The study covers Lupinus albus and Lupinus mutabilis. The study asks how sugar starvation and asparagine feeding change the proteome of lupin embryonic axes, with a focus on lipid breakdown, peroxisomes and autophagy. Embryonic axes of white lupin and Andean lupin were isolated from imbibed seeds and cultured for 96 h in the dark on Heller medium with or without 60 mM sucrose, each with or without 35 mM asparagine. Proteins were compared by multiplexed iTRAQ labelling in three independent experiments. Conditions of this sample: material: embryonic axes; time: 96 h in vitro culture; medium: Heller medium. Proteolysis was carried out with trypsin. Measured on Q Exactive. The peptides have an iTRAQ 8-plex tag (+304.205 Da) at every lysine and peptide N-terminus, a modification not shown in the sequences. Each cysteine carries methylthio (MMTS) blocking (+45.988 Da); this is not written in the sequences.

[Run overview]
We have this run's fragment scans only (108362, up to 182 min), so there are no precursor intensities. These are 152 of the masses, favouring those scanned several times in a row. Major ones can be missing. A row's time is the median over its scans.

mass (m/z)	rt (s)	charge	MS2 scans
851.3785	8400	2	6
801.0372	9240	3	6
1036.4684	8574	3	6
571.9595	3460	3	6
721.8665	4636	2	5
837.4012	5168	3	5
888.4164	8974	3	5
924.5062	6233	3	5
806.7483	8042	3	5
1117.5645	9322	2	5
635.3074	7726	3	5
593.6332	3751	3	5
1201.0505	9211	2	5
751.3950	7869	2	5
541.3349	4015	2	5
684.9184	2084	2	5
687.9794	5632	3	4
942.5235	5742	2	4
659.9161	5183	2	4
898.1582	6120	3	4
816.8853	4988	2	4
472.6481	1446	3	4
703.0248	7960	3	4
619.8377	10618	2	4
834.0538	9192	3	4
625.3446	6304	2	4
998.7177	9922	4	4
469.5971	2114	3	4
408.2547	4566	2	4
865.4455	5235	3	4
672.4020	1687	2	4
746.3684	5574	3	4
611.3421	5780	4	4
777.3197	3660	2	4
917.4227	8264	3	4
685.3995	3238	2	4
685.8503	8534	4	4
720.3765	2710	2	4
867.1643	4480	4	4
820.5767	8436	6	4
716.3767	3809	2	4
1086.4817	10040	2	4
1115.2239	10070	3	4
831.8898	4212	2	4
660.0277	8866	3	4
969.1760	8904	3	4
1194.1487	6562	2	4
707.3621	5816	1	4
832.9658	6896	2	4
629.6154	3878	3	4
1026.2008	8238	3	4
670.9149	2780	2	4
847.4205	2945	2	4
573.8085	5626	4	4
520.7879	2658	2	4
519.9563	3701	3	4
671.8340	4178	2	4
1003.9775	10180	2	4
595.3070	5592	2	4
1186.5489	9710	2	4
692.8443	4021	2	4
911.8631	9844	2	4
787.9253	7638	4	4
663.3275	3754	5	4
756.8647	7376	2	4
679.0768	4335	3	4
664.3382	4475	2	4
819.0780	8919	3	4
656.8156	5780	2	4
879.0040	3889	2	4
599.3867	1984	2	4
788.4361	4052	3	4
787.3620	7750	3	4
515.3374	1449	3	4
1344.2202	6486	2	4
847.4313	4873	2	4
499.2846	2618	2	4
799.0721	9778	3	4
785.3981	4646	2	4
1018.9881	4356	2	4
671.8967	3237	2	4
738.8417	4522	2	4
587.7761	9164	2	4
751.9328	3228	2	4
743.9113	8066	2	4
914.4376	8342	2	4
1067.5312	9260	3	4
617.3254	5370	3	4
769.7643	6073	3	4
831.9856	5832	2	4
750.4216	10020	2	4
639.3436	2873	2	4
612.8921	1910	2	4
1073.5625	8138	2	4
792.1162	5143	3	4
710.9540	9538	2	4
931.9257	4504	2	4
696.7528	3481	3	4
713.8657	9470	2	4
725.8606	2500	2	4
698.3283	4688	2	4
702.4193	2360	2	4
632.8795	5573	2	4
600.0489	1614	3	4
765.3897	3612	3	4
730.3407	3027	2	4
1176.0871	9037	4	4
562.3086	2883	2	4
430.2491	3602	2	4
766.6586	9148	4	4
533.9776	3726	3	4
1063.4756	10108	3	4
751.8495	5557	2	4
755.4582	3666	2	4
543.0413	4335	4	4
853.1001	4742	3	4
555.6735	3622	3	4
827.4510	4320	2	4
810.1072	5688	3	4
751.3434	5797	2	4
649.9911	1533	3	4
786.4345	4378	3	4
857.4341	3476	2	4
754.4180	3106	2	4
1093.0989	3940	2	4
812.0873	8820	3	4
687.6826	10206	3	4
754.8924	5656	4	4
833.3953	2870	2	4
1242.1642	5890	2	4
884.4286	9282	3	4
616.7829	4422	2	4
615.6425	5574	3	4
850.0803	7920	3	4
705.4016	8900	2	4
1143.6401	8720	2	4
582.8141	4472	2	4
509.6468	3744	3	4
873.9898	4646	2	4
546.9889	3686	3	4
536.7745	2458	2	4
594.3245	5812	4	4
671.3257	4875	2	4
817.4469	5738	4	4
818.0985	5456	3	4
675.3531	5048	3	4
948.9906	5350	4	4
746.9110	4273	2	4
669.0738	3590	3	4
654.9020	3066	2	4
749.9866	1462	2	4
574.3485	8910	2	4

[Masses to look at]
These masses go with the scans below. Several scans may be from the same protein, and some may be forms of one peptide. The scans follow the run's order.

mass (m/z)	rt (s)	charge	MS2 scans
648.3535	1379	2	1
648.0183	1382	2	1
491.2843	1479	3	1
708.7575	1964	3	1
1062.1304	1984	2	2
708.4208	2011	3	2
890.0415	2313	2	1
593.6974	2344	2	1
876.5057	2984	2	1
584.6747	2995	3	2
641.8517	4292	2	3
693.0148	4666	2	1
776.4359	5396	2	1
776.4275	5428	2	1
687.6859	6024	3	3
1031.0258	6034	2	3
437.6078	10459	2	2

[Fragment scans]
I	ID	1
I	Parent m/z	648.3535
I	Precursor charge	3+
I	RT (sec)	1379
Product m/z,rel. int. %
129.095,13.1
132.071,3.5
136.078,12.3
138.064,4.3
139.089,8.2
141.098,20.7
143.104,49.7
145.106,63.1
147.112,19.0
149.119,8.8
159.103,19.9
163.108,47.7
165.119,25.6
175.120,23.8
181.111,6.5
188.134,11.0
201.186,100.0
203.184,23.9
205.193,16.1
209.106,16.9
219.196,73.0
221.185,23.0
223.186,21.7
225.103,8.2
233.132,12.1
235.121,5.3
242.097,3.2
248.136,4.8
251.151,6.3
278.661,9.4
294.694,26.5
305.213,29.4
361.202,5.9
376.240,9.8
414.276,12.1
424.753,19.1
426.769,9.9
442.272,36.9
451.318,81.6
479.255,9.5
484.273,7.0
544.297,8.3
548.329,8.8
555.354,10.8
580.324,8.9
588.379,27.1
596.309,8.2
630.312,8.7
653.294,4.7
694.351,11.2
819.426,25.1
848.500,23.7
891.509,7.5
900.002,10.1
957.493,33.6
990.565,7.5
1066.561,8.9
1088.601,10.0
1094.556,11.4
Proposed peptide: HISAEDHPYHK via the M+1 peak
P(correct): 0.99
Also possible: n/a
Source protein: Putative insulysin (Lalb_Chr01g0017291, A0A6A4R9H6, Lupinus albus)
Annotated peaks:
451.318	y1
442.272	b1
957.493	b6
305.213	intact tag
588.379	y2
294.694	y2(2+)
848.500	y4
424.753	y4(2+)
136.078	Y immonium
414.276	a1
1094.556	b7
694.351	y9(2+)
555.354	b2
479.255	b6(2+)
1066.561	a7
596.309	b8(2+)

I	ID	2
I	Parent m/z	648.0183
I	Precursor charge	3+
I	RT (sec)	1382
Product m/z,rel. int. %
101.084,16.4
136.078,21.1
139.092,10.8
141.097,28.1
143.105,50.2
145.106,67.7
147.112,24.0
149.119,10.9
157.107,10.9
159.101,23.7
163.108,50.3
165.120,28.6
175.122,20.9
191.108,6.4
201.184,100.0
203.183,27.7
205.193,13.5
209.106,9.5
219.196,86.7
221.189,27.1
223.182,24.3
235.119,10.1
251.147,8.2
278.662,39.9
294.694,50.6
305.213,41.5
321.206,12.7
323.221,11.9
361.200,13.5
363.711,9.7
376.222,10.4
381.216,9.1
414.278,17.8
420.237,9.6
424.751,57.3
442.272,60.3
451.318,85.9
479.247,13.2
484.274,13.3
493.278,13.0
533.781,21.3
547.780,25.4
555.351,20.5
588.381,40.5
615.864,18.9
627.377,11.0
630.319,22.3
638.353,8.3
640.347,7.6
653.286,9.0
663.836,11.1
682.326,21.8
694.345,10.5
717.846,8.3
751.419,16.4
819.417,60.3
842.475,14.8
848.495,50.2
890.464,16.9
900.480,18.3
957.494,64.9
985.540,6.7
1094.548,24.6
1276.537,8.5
Proposed peptide: HISAEDHPYHK
P(correct): 0.99
Also possible: n/a
Source protein: Putative insulysin (Lalb_Chr01g0017291, A0A6A4R9H6, Lupinus albus)
Annotated peaks:
451.318	y1
957.494	b6
442.272	b1
424.751	y4(2+)
294.694	y2(2+)
848.495	y4
305.213	intact tag
588.381	y2
547.780	b7(2+)
1094.548	b7
136.078	Y immonium
555.351	b2
414.278	a1
842.475	b5
479.247	b6(2+)
493.278	y5(2+)
694.345	y9(2+)
376.222	y3(2+)
985.540	y5

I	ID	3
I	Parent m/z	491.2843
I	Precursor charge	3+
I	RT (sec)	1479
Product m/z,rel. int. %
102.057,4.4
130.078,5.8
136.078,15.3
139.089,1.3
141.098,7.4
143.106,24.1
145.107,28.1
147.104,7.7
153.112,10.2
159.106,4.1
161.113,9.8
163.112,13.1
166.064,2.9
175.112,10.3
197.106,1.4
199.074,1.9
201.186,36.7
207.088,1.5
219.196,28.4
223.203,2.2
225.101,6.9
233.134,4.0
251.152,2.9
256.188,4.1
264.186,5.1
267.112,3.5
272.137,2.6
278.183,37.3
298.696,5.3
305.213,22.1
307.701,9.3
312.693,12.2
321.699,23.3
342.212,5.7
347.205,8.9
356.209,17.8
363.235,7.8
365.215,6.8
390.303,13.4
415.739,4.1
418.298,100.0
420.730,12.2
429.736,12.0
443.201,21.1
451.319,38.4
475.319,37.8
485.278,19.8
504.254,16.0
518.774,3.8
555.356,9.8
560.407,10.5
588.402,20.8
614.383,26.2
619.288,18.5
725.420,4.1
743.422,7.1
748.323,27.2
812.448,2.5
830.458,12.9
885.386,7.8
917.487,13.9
Proposed peptide: LHSSEYK
P(correct): 0.99
Also possible: n/a
Source protein: Putative insulysin (Lalb_Chr01g0017291, A0A6A4R9H6, Lupinus albus)
Annotated peaks:
418.298	b1
451.319	y1
278.183	b2(2+)
614.383	y2
321.699	b3(2+)
305.213	intact tag
485.278	parent-18(3+)
356.209	b4-18(2+)
136.078	Y immonium
917.487	y5
390.303	a1
830.458	y4
312.693	b3-18(2+)
420.730	b5-18(2+)
429.736	b5(2+)
555.356	b2
743.422	y3
225.101	internal HS
365.215	b4(2+)
102.057	E immonium
725.420	y3-18
415.739	y4(2+)
518.774	y6-18(2+)
812.448	y4-18
207.088	internal HS-18
Likely interfering peptide: LGIHEDSQNR [z=3] - b2 475.319, y4 504.254, b3 588.402, y6 748.323, y7 885.386

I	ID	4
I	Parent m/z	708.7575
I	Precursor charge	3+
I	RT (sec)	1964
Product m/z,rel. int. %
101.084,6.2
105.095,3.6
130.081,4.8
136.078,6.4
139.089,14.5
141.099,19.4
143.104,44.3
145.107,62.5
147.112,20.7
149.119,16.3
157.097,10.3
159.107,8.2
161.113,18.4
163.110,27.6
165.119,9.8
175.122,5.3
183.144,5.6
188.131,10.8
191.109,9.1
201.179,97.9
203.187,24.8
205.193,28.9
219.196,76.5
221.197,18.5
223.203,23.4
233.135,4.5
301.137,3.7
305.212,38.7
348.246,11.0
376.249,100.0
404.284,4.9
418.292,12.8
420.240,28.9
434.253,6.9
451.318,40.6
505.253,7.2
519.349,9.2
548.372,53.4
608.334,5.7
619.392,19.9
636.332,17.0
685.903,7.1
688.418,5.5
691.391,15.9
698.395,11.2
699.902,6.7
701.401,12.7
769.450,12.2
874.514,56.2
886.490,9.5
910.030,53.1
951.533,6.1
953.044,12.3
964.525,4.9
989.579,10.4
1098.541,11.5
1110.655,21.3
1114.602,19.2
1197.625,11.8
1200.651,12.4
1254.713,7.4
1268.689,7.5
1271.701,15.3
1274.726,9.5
Proposed peptide: APLGQDAEGKPK via the M+1 peak
P(correct): 0.99
Also possible: n/a
Source protein: NADH-cytochrome b5 reductase (Lalb_Chr12g0197821, A0A6A4PL72, Lupinus albus)
Annotated peaks:
376.249	b1
874.514	y11(2+)
548.372	y2
451.318	y1
305.212	intact tag
619.392	y6(2+)
769.450	y9(2+)
886.490	b6
519.349	y4(2+)

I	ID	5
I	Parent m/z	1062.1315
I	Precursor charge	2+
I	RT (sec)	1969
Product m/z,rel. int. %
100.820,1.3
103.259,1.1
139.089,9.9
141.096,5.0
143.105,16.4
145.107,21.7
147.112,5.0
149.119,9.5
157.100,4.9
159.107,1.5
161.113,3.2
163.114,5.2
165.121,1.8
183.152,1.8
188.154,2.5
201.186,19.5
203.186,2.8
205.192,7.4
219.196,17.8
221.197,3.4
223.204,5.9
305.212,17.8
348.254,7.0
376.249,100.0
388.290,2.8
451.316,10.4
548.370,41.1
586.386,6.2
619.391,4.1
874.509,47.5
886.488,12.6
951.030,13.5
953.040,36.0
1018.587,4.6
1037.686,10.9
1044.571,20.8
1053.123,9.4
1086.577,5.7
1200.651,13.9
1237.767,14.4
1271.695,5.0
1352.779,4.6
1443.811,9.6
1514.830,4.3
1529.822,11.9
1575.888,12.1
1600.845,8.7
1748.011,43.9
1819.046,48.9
Proposed peptide: APLGQDAEGKPK
P(correct): 0.99
Also possible: n/a
Source protein: NADH-cytochrome b5 reductase (Lalb_Chr12g0197821, A0A6A4PL72, Lupinus albus)
Annotated peaks:
376.249	b1
874.509	y11(2+)
1748.011	y11
548.370	y2
305.212	intact tag
1237.767	y6
886.488	b6
1575.888	b10
1037.686	y4
451.316	y1
1053.123	parent-18(2+)
348.254	a1
586.386	b3
1086.577	b8
1352.779	y7
619.391	y6(2+)

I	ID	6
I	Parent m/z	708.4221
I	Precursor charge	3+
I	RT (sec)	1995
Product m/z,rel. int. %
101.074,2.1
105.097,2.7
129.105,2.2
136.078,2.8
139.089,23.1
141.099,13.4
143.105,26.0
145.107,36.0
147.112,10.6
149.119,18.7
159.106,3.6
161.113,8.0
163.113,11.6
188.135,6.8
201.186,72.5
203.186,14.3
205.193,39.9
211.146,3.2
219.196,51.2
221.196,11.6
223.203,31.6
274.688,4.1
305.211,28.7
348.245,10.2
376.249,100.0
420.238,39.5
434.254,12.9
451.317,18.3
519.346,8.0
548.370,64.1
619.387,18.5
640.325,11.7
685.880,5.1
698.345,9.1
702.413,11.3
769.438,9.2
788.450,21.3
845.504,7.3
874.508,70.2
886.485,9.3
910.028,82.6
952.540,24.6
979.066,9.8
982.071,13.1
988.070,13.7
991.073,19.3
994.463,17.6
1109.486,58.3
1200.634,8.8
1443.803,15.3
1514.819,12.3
The same neutral mass as scan 5, in a different charge state and at about the same time. Recurring here: scan 5's b1, b6, y1, y2, y6(2+) and y11(2+).
Proposed peptide: APLGQDAEGKPK
P(correct): 0.98
Also possible: n/a
Source protein: NADH-cytochrome b5 reductase (Lalb_Chr12g0197821, A0A6A4PL72, Lupinus albus)
Annotated peaks:
376.249	b1
874.508	y11(2+)
548.370	y2
305.211	intact tag
788.450	b10(2+)
619.387	y6(2+)
451.317	y1
702.413	parent-18(3+)
886.485	b6
769.438	y9(2+)
519.346	y4(2+)
274.688	y2(2+)

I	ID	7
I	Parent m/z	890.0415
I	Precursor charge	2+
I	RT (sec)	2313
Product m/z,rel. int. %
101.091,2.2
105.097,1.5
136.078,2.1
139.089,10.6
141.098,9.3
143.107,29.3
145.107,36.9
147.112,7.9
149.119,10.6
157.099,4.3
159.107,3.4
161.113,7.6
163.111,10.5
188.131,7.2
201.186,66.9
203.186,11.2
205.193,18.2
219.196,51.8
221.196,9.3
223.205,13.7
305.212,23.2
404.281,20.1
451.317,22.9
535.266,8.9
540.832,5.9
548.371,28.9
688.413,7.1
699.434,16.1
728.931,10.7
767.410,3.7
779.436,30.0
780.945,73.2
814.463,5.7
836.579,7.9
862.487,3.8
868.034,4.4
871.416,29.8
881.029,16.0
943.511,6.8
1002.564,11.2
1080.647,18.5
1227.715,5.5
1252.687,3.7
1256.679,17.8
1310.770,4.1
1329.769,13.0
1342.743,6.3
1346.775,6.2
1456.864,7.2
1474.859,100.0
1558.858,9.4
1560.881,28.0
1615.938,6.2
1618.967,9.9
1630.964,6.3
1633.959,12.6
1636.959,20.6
Proposed peptide: VKEDFTK
P(correct): 0.90
Also possible: n/a
Source protein: Putative Longin-like domain-containing protein (Lalb_Chr01g0022401, A0A6A4R5P2, Lupinus albus)
Annotated peaks:
305.212	intact tag
451.317	y1
404.281	b1
1080.647	b4
699.434	y3
881.029	parent-18(2+)
836.579	b2
688.413	y6(2+)
943.511	y5
540.832	b4(2+)
814.463	y4
1227.715	b5
1310.770	b6-18

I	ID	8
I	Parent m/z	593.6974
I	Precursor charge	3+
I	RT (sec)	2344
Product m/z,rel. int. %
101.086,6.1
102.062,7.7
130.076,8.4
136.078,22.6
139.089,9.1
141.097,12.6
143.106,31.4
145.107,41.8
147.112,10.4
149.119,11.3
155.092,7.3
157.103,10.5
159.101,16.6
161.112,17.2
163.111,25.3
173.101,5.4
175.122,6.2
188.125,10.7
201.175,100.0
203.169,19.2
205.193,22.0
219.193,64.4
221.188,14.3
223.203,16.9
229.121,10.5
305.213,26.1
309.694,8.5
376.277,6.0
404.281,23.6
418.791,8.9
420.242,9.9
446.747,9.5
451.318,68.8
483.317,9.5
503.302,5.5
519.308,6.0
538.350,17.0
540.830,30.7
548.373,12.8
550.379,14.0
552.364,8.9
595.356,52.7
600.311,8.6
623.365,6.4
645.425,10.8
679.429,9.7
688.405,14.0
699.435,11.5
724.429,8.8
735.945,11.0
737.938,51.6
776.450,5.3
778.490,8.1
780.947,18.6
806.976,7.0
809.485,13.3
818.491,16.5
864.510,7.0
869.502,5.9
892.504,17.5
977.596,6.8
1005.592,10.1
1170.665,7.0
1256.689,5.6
The same neutral mass as scan 7, in a different charge state. Recurring here: scan 7's b1, b4(2+), y1, y3 and y6(2+).
Proposed peptide: VKEDFTK
P(correct): 0.98
Also possible: n/a
Source protein: Putative Longin-like domain-containing protein (Lalb_Chr01g0022401, A0A6A4R5P2, Lupinus albus)
Annotated peaks:
451.318	y1
540.830	b4(2+)
305.213	intact tag
404.281	b1
688.405	y6(2+)
699.435	y3
483.317	b3(2+)
418.791	b2(2+)
552.364	y2

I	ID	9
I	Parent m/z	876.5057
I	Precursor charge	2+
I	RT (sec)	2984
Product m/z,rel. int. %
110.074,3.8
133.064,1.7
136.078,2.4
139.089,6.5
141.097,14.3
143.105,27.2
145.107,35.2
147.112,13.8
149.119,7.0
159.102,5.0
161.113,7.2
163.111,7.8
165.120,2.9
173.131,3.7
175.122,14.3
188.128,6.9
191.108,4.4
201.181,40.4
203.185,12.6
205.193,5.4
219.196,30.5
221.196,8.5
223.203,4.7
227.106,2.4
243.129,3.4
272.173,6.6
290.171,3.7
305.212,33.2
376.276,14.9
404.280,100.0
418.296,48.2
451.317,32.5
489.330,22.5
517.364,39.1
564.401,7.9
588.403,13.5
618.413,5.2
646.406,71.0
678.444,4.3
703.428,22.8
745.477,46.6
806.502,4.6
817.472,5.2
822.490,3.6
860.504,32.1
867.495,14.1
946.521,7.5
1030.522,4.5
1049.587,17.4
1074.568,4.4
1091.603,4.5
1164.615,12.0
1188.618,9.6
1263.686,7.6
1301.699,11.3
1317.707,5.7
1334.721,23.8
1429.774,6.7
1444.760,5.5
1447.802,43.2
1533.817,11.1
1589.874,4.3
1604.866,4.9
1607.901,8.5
Proposed peptide: IAVDGGEQNLK
P(correct): 0.99
Also possible: n/a
Source protein: Putative FMN-binding split barrel (Lalb_Chr01g0011841, A0A6A5PQW3, Lupinus albus)
Annotated peaks:
418.296	b1
305.212	intact tag
451.317	y1
1334.721	y10
703.428	b4
489.330	b2
1049.587	y7
867.495	parent-18(2+)
588.403	b3
1164.615	y8
1301.699	b10
1188.618	b9
564.401	y2
1263.686	y9
946.521	b7
817.472	b6
806.502	y4
1074.568	b8
678.444	y3

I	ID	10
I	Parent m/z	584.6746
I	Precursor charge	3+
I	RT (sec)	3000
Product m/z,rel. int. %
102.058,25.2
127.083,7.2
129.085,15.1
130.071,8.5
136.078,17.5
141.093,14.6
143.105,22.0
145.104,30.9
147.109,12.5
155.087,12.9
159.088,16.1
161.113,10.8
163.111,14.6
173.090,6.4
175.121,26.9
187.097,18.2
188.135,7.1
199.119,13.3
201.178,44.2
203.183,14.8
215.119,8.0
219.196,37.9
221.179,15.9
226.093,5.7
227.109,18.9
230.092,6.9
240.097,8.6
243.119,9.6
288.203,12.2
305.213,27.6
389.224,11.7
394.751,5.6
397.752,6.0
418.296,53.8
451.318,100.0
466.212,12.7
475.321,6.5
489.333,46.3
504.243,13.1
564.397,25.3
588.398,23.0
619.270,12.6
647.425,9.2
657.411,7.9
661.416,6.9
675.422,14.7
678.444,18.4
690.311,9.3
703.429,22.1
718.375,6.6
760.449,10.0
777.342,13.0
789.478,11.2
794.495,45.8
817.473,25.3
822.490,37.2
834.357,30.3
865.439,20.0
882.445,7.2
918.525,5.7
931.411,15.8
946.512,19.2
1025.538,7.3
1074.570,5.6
The same neutral mass as scan 9, at another charge and at about the same time. Recurring here: scan 9's b3, b4, b6, b7, b8, y1, y2 and y3.
Proposed peptide: IAVDGGEQNLK
P(correct): 0.99
Also possible: n/a
Source protein: Putative FMN-binding split barrel (Lalb_Chr01g0011841, A0A6A5PQW3, Lupinus albus)
Annotated peaks:
451.318	y1
418.296	b1
489.333	b2
305.213	intact tag
564.397	y2
817.473	b6
588.398	b3
703.429	b4
946.512	b7
678.444	y3
789.478	y4-17
760.449	b5
661.416	y3-17
918.525	y5-17
1074.570	b8

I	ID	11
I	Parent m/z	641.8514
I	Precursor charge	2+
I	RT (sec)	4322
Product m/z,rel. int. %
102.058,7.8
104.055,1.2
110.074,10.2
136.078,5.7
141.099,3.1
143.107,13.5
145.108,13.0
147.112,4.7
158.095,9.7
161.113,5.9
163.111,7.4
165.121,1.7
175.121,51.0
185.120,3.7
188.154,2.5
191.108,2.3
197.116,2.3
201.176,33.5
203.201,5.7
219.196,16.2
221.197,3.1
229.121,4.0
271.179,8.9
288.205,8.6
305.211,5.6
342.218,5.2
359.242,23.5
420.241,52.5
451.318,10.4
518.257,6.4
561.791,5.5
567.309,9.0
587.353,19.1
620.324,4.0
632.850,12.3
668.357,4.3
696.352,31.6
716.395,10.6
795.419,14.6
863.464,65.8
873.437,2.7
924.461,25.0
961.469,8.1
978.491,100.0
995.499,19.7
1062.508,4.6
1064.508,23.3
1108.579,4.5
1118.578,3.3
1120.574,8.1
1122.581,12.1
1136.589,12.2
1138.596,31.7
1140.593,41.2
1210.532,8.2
Proposed peptide: DFEVEALR
P(correct): 0.99
Also possible: n/a
Source protein: Putative insulysin (Lalb_Chr01g0017291, A0A6A4R9H6, Lupinus albus)
Annotated peaks:
863.464	y7
420.241	b1
175.121	y1
696.352	b3
924.461	b5
359.242	y3
995.499	b6
587.353	y5
795.419	b4
632.850	parent-18(2+)
716.395	y6
158.095	y1-17
567.309	b2
271.179	y2-17
288.205	y2
305.211	intact tag
342.218	y3-17
1108.579	b7
668.357	a3
229.121	internal EV

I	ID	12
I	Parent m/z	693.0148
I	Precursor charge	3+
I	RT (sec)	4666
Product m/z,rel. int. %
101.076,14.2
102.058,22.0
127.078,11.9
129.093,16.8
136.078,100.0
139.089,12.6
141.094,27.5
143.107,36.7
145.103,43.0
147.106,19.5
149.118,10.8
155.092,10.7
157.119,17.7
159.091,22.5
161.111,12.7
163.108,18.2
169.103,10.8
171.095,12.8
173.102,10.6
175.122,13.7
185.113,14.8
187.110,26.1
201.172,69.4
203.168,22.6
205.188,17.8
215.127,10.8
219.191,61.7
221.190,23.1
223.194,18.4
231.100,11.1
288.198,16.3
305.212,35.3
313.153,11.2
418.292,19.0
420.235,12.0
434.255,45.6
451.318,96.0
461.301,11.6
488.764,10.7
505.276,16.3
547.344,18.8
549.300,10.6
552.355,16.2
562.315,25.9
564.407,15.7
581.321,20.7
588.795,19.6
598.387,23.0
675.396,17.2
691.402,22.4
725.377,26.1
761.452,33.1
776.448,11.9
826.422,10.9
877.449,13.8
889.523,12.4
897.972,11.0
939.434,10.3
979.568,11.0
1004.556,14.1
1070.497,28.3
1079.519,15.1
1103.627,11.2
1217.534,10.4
Proposed peptide: EAGYTEDM[Oxidation]VYKF
P(correct): 0.99
Also possible: n/a
Source protein: NADH-cytochrome b5 reductase (Lalb_Chr12g0197821, A0A6A4PL72, Lupinus albus)
Annotated peaks:
136.078	Y immonium
434.255	b1
305.212	intact tag
761.452	y3
1070.497	b7
725.377	b4
562.315	b3
598.387	y2
826.422	b5
1217.534	b8

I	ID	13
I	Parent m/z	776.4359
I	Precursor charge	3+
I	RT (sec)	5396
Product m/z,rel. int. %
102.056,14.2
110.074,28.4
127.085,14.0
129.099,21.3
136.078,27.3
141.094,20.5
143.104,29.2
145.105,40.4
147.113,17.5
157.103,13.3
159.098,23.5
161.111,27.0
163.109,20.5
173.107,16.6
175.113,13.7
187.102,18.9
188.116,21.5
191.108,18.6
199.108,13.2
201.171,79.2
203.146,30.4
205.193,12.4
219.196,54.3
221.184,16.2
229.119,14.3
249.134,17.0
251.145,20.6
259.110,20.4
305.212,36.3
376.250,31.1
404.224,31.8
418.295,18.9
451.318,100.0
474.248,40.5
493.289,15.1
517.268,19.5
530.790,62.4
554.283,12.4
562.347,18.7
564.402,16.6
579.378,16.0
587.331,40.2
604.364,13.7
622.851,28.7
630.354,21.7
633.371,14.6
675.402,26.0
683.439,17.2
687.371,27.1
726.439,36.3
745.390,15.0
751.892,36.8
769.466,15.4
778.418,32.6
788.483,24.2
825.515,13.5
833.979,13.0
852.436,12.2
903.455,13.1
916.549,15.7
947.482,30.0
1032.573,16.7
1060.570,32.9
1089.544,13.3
Proposed peptide: RADGN[Deamidated]GAIIAEEVFQK
P(correct): 0.90
Also possible: n/a
Source protein: Putative guanine deaminase (Lalb_Chr12g0200521, A0A6A5MAC8, Lupinus albus)
Annotated peaks:
451.318	y1
530.790	b8(2+)
474.248	b7(2+)
587.331	b9(2+)
751.892	b12(2+)
305.212	intact tag
726.439	y3
1060.570	b8
947.482	b7
622.851	b10(2+)
687.371	b11(2+)
630.354	b3-17
562.347	y2-17
1032.573	a8
579.378	y2
102.056	E immonium
825.515	y4

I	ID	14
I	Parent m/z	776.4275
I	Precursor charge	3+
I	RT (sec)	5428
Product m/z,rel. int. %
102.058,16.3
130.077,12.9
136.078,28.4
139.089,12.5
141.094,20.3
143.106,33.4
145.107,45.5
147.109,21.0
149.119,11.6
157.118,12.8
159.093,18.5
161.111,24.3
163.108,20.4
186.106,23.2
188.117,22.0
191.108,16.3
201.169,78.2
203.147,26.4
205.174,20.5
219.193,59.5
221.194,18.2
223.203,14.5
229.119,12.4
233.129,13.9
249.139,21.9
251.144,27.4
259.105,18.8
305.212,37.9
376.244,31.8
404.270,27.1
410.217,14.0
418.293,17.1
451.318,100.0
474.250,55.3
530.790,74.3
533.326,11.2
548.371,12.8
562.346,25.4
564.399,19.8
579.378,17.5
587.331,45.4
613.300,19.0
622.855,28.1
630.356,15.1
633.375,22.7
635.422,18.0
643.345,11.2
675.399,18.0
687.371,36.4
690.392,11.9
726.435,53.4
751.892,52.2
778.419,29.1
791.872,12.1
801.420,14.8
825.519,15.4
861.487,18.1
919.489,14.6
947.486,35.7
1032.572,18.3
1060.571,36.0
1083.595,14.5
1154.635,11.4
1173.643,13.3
The same precursor as scan 13. Recurring here: scan 13's b8(2+), b9(2+), b10(2+), b11(2+), b12(2+), y1, y2 and y4.
Proposed peptide: RADGN[Deamidated]GAIIAEEVFQK
P(correct): 0.95
Also possible: n/a
Source protein: Putative guanine deaminase (Lalb_Chr12g0200521, A0A6A5MAC8, Lupinus albus)
Annotated peaks:
451.318	y1
530.790	b8(2+)
474.250	b7(2+)
751.892	b12(2+)
587.331	b9(2+)
305.212	intact tag
687.371	b11(2+)
1060.571	b8
947.486	b7
622.855	b10(2+)
562.346	y2-17
1032.572	a8
579.378	y2
825.519	y4
630.356	b3-17
801.420	b13(2+)
919.489	a7
1083.595	y6
410.217	b5(2+)
1173.643	b9
1154.635	y7

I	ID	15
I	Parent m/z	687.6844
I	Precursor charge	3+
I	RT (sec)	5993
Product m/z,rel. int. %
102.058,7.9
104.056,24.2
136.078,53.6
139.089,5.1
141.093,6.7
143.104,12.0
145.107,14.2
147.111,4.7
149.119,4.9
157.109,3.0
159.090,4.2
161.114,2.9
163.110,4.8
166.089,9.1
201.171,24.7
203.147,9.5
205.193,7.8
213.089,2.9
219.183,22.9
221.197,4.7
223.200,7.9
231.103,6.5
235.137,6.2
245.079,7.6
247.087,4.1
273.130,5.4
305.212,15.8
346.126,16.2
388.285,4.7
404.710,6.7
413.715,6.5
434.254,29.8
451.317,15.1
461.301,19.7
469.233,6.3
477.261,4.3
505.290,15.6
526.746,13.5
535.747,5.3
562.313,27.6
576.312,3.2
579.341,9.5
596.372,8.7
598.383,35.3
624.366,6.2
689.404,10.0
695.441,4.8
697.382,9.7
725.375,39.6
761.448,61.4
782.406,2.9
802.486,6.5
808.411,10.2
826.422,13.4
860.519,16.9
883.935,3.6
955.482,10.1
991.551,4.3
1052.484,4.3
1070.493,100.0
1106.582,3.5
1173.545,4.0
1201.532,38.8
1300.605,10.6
Compared with scan 12, this peptide measures about 15.99 Da lighter. Shared peaks include that scan's b1, b3, b4, b5, b7, y2 and y3. Shifted by that mass: that scan's b8 to 1201.532.
Proposed peptide: EAGYTEDMVYKF
P(correct): 0.99
Also possible: n/a
Source protein: NADH-cytochrome b5 reductase (Lalb_Chr12g0197821, A0A6A4PL72, Lupinus albus)
Annotated peaks:
1070.493	b7
761.448	y3
136.078	Y immonium
725.375	b4
1201.532	b8
598.383	y2
434.254	b1
562.313	b3
860.519	y4
346.126	internal TED
305.212	intact tag
505.290	b2
826.422	b5
1300.605	b9
808.411	b5-18
697.382	a4
166.089	y1
596.372	internal YK
695.441	internal VYK
1052.484	b7-18
991.551	y5
1173.545	a8
1106.582	y6

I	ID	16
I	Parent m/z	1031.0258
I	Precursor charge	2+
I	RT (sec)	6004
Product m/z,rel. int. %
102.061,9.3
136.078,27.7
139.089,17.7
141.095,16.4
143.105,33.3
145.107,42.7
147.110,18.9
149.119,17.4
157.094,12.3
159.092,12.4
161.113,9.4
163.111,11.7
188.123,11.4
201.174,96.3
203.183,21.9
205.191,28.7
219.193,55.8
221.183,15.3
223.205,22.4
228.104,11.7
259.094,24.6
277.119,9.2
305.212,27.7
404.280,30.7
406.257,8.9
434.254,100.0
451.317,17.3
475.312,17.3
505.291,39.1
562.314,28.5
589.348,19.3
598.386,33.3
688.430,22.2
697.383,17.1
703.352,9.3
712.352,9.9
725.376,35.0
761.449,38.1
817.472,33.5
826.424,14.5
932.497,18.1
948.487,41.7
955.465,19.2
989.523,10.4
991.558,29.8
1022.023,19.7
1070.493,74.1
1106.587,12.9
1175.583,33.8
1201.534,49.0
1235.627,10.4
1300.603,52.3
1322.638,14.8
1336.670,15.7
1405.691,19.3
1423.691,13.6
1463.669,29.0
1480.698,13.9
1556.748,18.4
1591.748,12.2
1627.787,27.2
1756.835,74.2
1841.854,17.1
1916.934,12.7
The same neutral mass as scan 15, at another charge and at about the same time. The peaks in common include scan 15's b5, b7, b8, b9, y2, y3, y5 and y6.
Proposed peptide: EAGYTEDMVYKF
P(correct): 0.99
Also possible: n/a
Source protein: NADH-cytochrome b5 reductase (Lalb_Chr12g0197821, A0A6A4PL72, Lupinus albus)
Annotated peaks:
434.254	b1
1070.493	b7
1300.603	b9
1201.534	b8
948.487	b11(2+)
505.291	b2
761.449	y3
725.376	b4
598.386	y2
991.558	y5
1463.669	b10
562.314	b3
305.212	intact tag
1627.787	y11
1022.023	parent-18(2+)
955.465	b6
1556.748	y10
697.383	a4
1336.670	y8
826.424	b5
1106.587	y6
1235.627	y7
406.257	a1

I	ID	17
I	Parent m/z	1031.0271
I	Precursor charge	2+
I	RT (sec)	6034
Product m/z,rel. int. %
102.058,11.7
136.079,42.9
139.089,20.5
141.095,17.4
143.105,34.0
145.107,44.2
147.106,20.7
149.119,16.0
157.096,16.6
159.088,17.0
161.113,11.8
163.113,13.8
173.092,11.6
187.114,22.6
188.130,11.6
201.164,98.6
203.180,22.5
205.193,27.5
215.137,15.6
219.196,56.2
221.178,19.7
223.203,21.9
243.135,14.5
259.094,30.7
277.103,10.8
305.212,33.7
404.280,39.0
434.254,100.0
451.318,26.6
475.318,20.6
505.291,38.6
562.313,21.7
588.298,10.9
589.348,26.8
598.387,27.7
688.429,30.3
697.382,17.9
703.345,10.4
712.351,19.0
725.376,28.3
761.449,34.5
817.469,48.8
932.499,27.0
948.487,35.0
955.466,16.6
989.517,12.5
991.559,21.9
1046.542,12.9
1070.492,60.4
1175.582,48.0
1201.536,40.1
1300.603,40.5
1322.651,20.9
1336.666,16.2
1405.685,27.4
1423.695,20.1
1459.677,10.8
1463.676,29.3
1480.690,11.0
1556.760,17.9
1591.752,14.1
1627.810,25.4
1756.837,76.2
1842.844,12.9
Same precursor as scan 16. The peaks in common include scan 16's b10, b11(2+), y2, y3, y5, y8, y10 and y11.
Proposed peptide: EAGYTEDMVYKF
P(correct): 0.99
Also possible: n/a
Source protein: NADH-cytochrome b5 reductase (Lalb_Chr12g0197821, A0A6A4PL72, Lupinus albus)
Annotated peaks:
434.254	b1
1070.492	b7
1300.603	b9
1201.536	b8
505.291	b2
948.487	b11(2+)
761.449	y3
305.212	intact tag
1463.676	b10
725.376	b4
598.387	y2
1627.810	y11
991.559	y5
562.313	b3
1556.760	y10
697.382	a4
955.466	b6
1336.666	y8

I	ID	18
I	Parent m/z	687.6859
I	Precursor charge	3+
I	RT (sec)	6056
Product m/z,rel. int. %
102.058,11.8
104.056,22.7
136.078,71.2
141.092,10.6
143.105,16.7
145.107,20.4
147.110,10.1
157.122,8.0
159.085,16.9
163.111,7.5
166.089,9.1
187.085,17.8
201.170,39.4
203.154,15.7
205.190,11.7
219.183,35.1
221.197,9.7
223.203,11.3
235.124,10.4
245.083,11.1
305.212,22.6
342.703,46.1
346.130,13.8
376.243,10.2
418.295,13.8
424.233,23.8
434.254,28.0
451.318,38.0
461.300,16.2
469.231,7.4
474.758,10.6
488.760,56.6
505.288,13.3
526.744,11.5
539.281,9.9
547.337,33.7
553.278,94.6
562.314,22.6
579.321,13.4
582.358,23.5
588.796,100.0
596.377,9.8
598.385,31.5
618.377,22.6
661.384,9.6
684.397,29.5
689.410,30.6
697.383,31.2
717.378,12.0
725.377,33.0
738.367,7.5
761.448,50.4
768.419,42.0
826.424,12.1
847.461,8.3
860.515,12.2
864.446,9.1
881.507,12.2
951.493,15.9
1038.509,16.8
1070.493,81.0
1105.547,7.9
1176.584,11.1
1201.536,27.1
The same neutral mass as scan 16, in a different charge state. The peaks in common include that scan's b2, b3, b4, b5, b7, b8, y2 and y3.
Proposed peptide: EAGYTEDMVYKF
P(correct): 0.99
Also possible: n/a
Source protein: NADH-cytochrome b5 reductase (Lalb_Chr12g0197821, A0A6A4PL72, Lupinus albus)
Annotated peaks:
1070.493	b7
761.448	y3
725.377	b4
598.385	y2
697.383	a4
434.254	b1
1201.536	b8
305.212	intact tag
562.314	b3
505.288	b2
860.515	y4
826.424	b5

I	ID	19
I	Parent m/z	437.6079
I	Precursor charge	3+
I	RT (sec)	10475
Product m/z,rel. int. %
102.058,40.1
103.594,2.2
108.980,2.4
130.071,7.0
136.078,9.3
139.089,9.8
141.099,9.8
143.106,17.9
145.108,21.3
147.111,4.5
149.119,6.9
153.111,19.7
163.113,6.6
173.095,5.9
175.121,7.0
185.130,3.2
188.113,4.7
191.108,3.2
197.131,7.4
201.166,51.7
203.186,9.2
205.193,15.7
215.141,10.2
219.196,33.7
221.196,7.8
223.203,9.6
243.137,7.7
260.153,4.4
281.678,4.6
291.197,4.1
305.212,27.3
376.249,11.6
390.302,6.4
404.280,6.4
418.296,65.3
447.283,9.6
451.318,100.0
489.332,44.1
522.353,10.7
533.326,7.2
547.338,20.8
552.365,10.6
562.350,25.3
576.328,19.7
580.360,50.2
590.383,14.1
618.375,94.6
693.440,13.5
Proposed peptide: unidentified

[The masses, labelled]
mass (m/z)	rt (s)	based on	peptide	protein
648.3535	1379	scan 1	HISAEDHPYHK via the M+1 peak	Putative insulysin (A0A6A4R9H6)
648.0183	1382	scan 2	HISAEDHPYHK	Putative insulysin (A0A6A4R9H6)
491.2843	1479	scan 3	LHSSEYK	Putative insulysin (A0A6A4R9H6)
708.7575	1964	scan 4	APLGQDAEGKPK via the M+1 peak	NADH-cytochrome b5 reductase (A0A6A4PL72)
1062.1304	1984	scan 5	APLGQDAEGKPK	NADH-cytochrome b5 reductase (A0A6A4PL72)
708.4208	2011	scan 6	APLGQDAEGKPK	NADH-cytochrome b5 reductase (A0A6A4PL72)
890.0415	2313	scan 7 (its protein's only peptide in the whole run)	VKEDFTK	Putative Longin-like domain-containing protein (A0A6A4R5P2) (rests on one peptide)
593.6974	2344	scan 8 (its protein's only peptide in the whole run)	VKEDFTK	Putative Longin-like domain-containing protein (A0A6A4R5P2) (rests on one peptide)
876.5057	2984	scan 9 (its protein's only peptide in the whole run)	IAVDGGEQNLK	Putative FMN-binding split barrel (A0A6A5PQW3) (rests on one peptide)
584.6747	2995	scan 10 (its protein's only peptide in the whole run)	IAVDGGEQNLK	Putative FMN-binding split barrel (A0A6A5PQW3) (rests on one peptide)
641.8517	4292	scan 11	DFEVEALR	Putative insulysin (A0A6A4R9H6)
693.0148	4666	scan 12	EAGYTEDM[Oxidation]VYKF	NADH-cytochrome b5 reductase (A0A6A4PL72)
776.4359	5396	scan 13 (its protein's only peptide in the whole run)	RADGN[Deamidated]GAIIAEEVFQK	Putative guanine deaminase (A0A6A5MAC8) (rests on one peptide)
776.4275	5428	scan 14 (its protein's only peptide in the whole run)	RADGN[Deamidated]GAIIAEEVFQK	Putative guanine deaminase (A0A6A5MAC8) (rests on one peptide)
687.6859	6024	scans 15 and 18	EAGYTEDMVYKF	NADH-cytochrome b5 reductase (A0A6A4PL72)
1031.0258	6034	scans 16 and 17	EAGYTEDMVYKF	NADH-cytochrome b5 reductase (A0A6A4PL72)
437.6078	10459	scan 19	no label	-

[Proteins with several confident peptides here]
- Scans 1, 2, 3 and 11: 3 peptides of Putative insulysin (Lalb_Chr01g0017291, A0A6A4R9H6, Lupinus albus). These scans cover residues 164-174, 882-889 and 922-928 of its 964 residues.
- Scans 4, 5, 6, 12, 15, 16, 17 and 18: 2 peptides of NADH-cytochrome b5 reductase (Lalb_Chr12g0197821, A0A6A4PL72, Lupinus albus). These scans cover residues 120-131 and 319-330 of its 330 residues.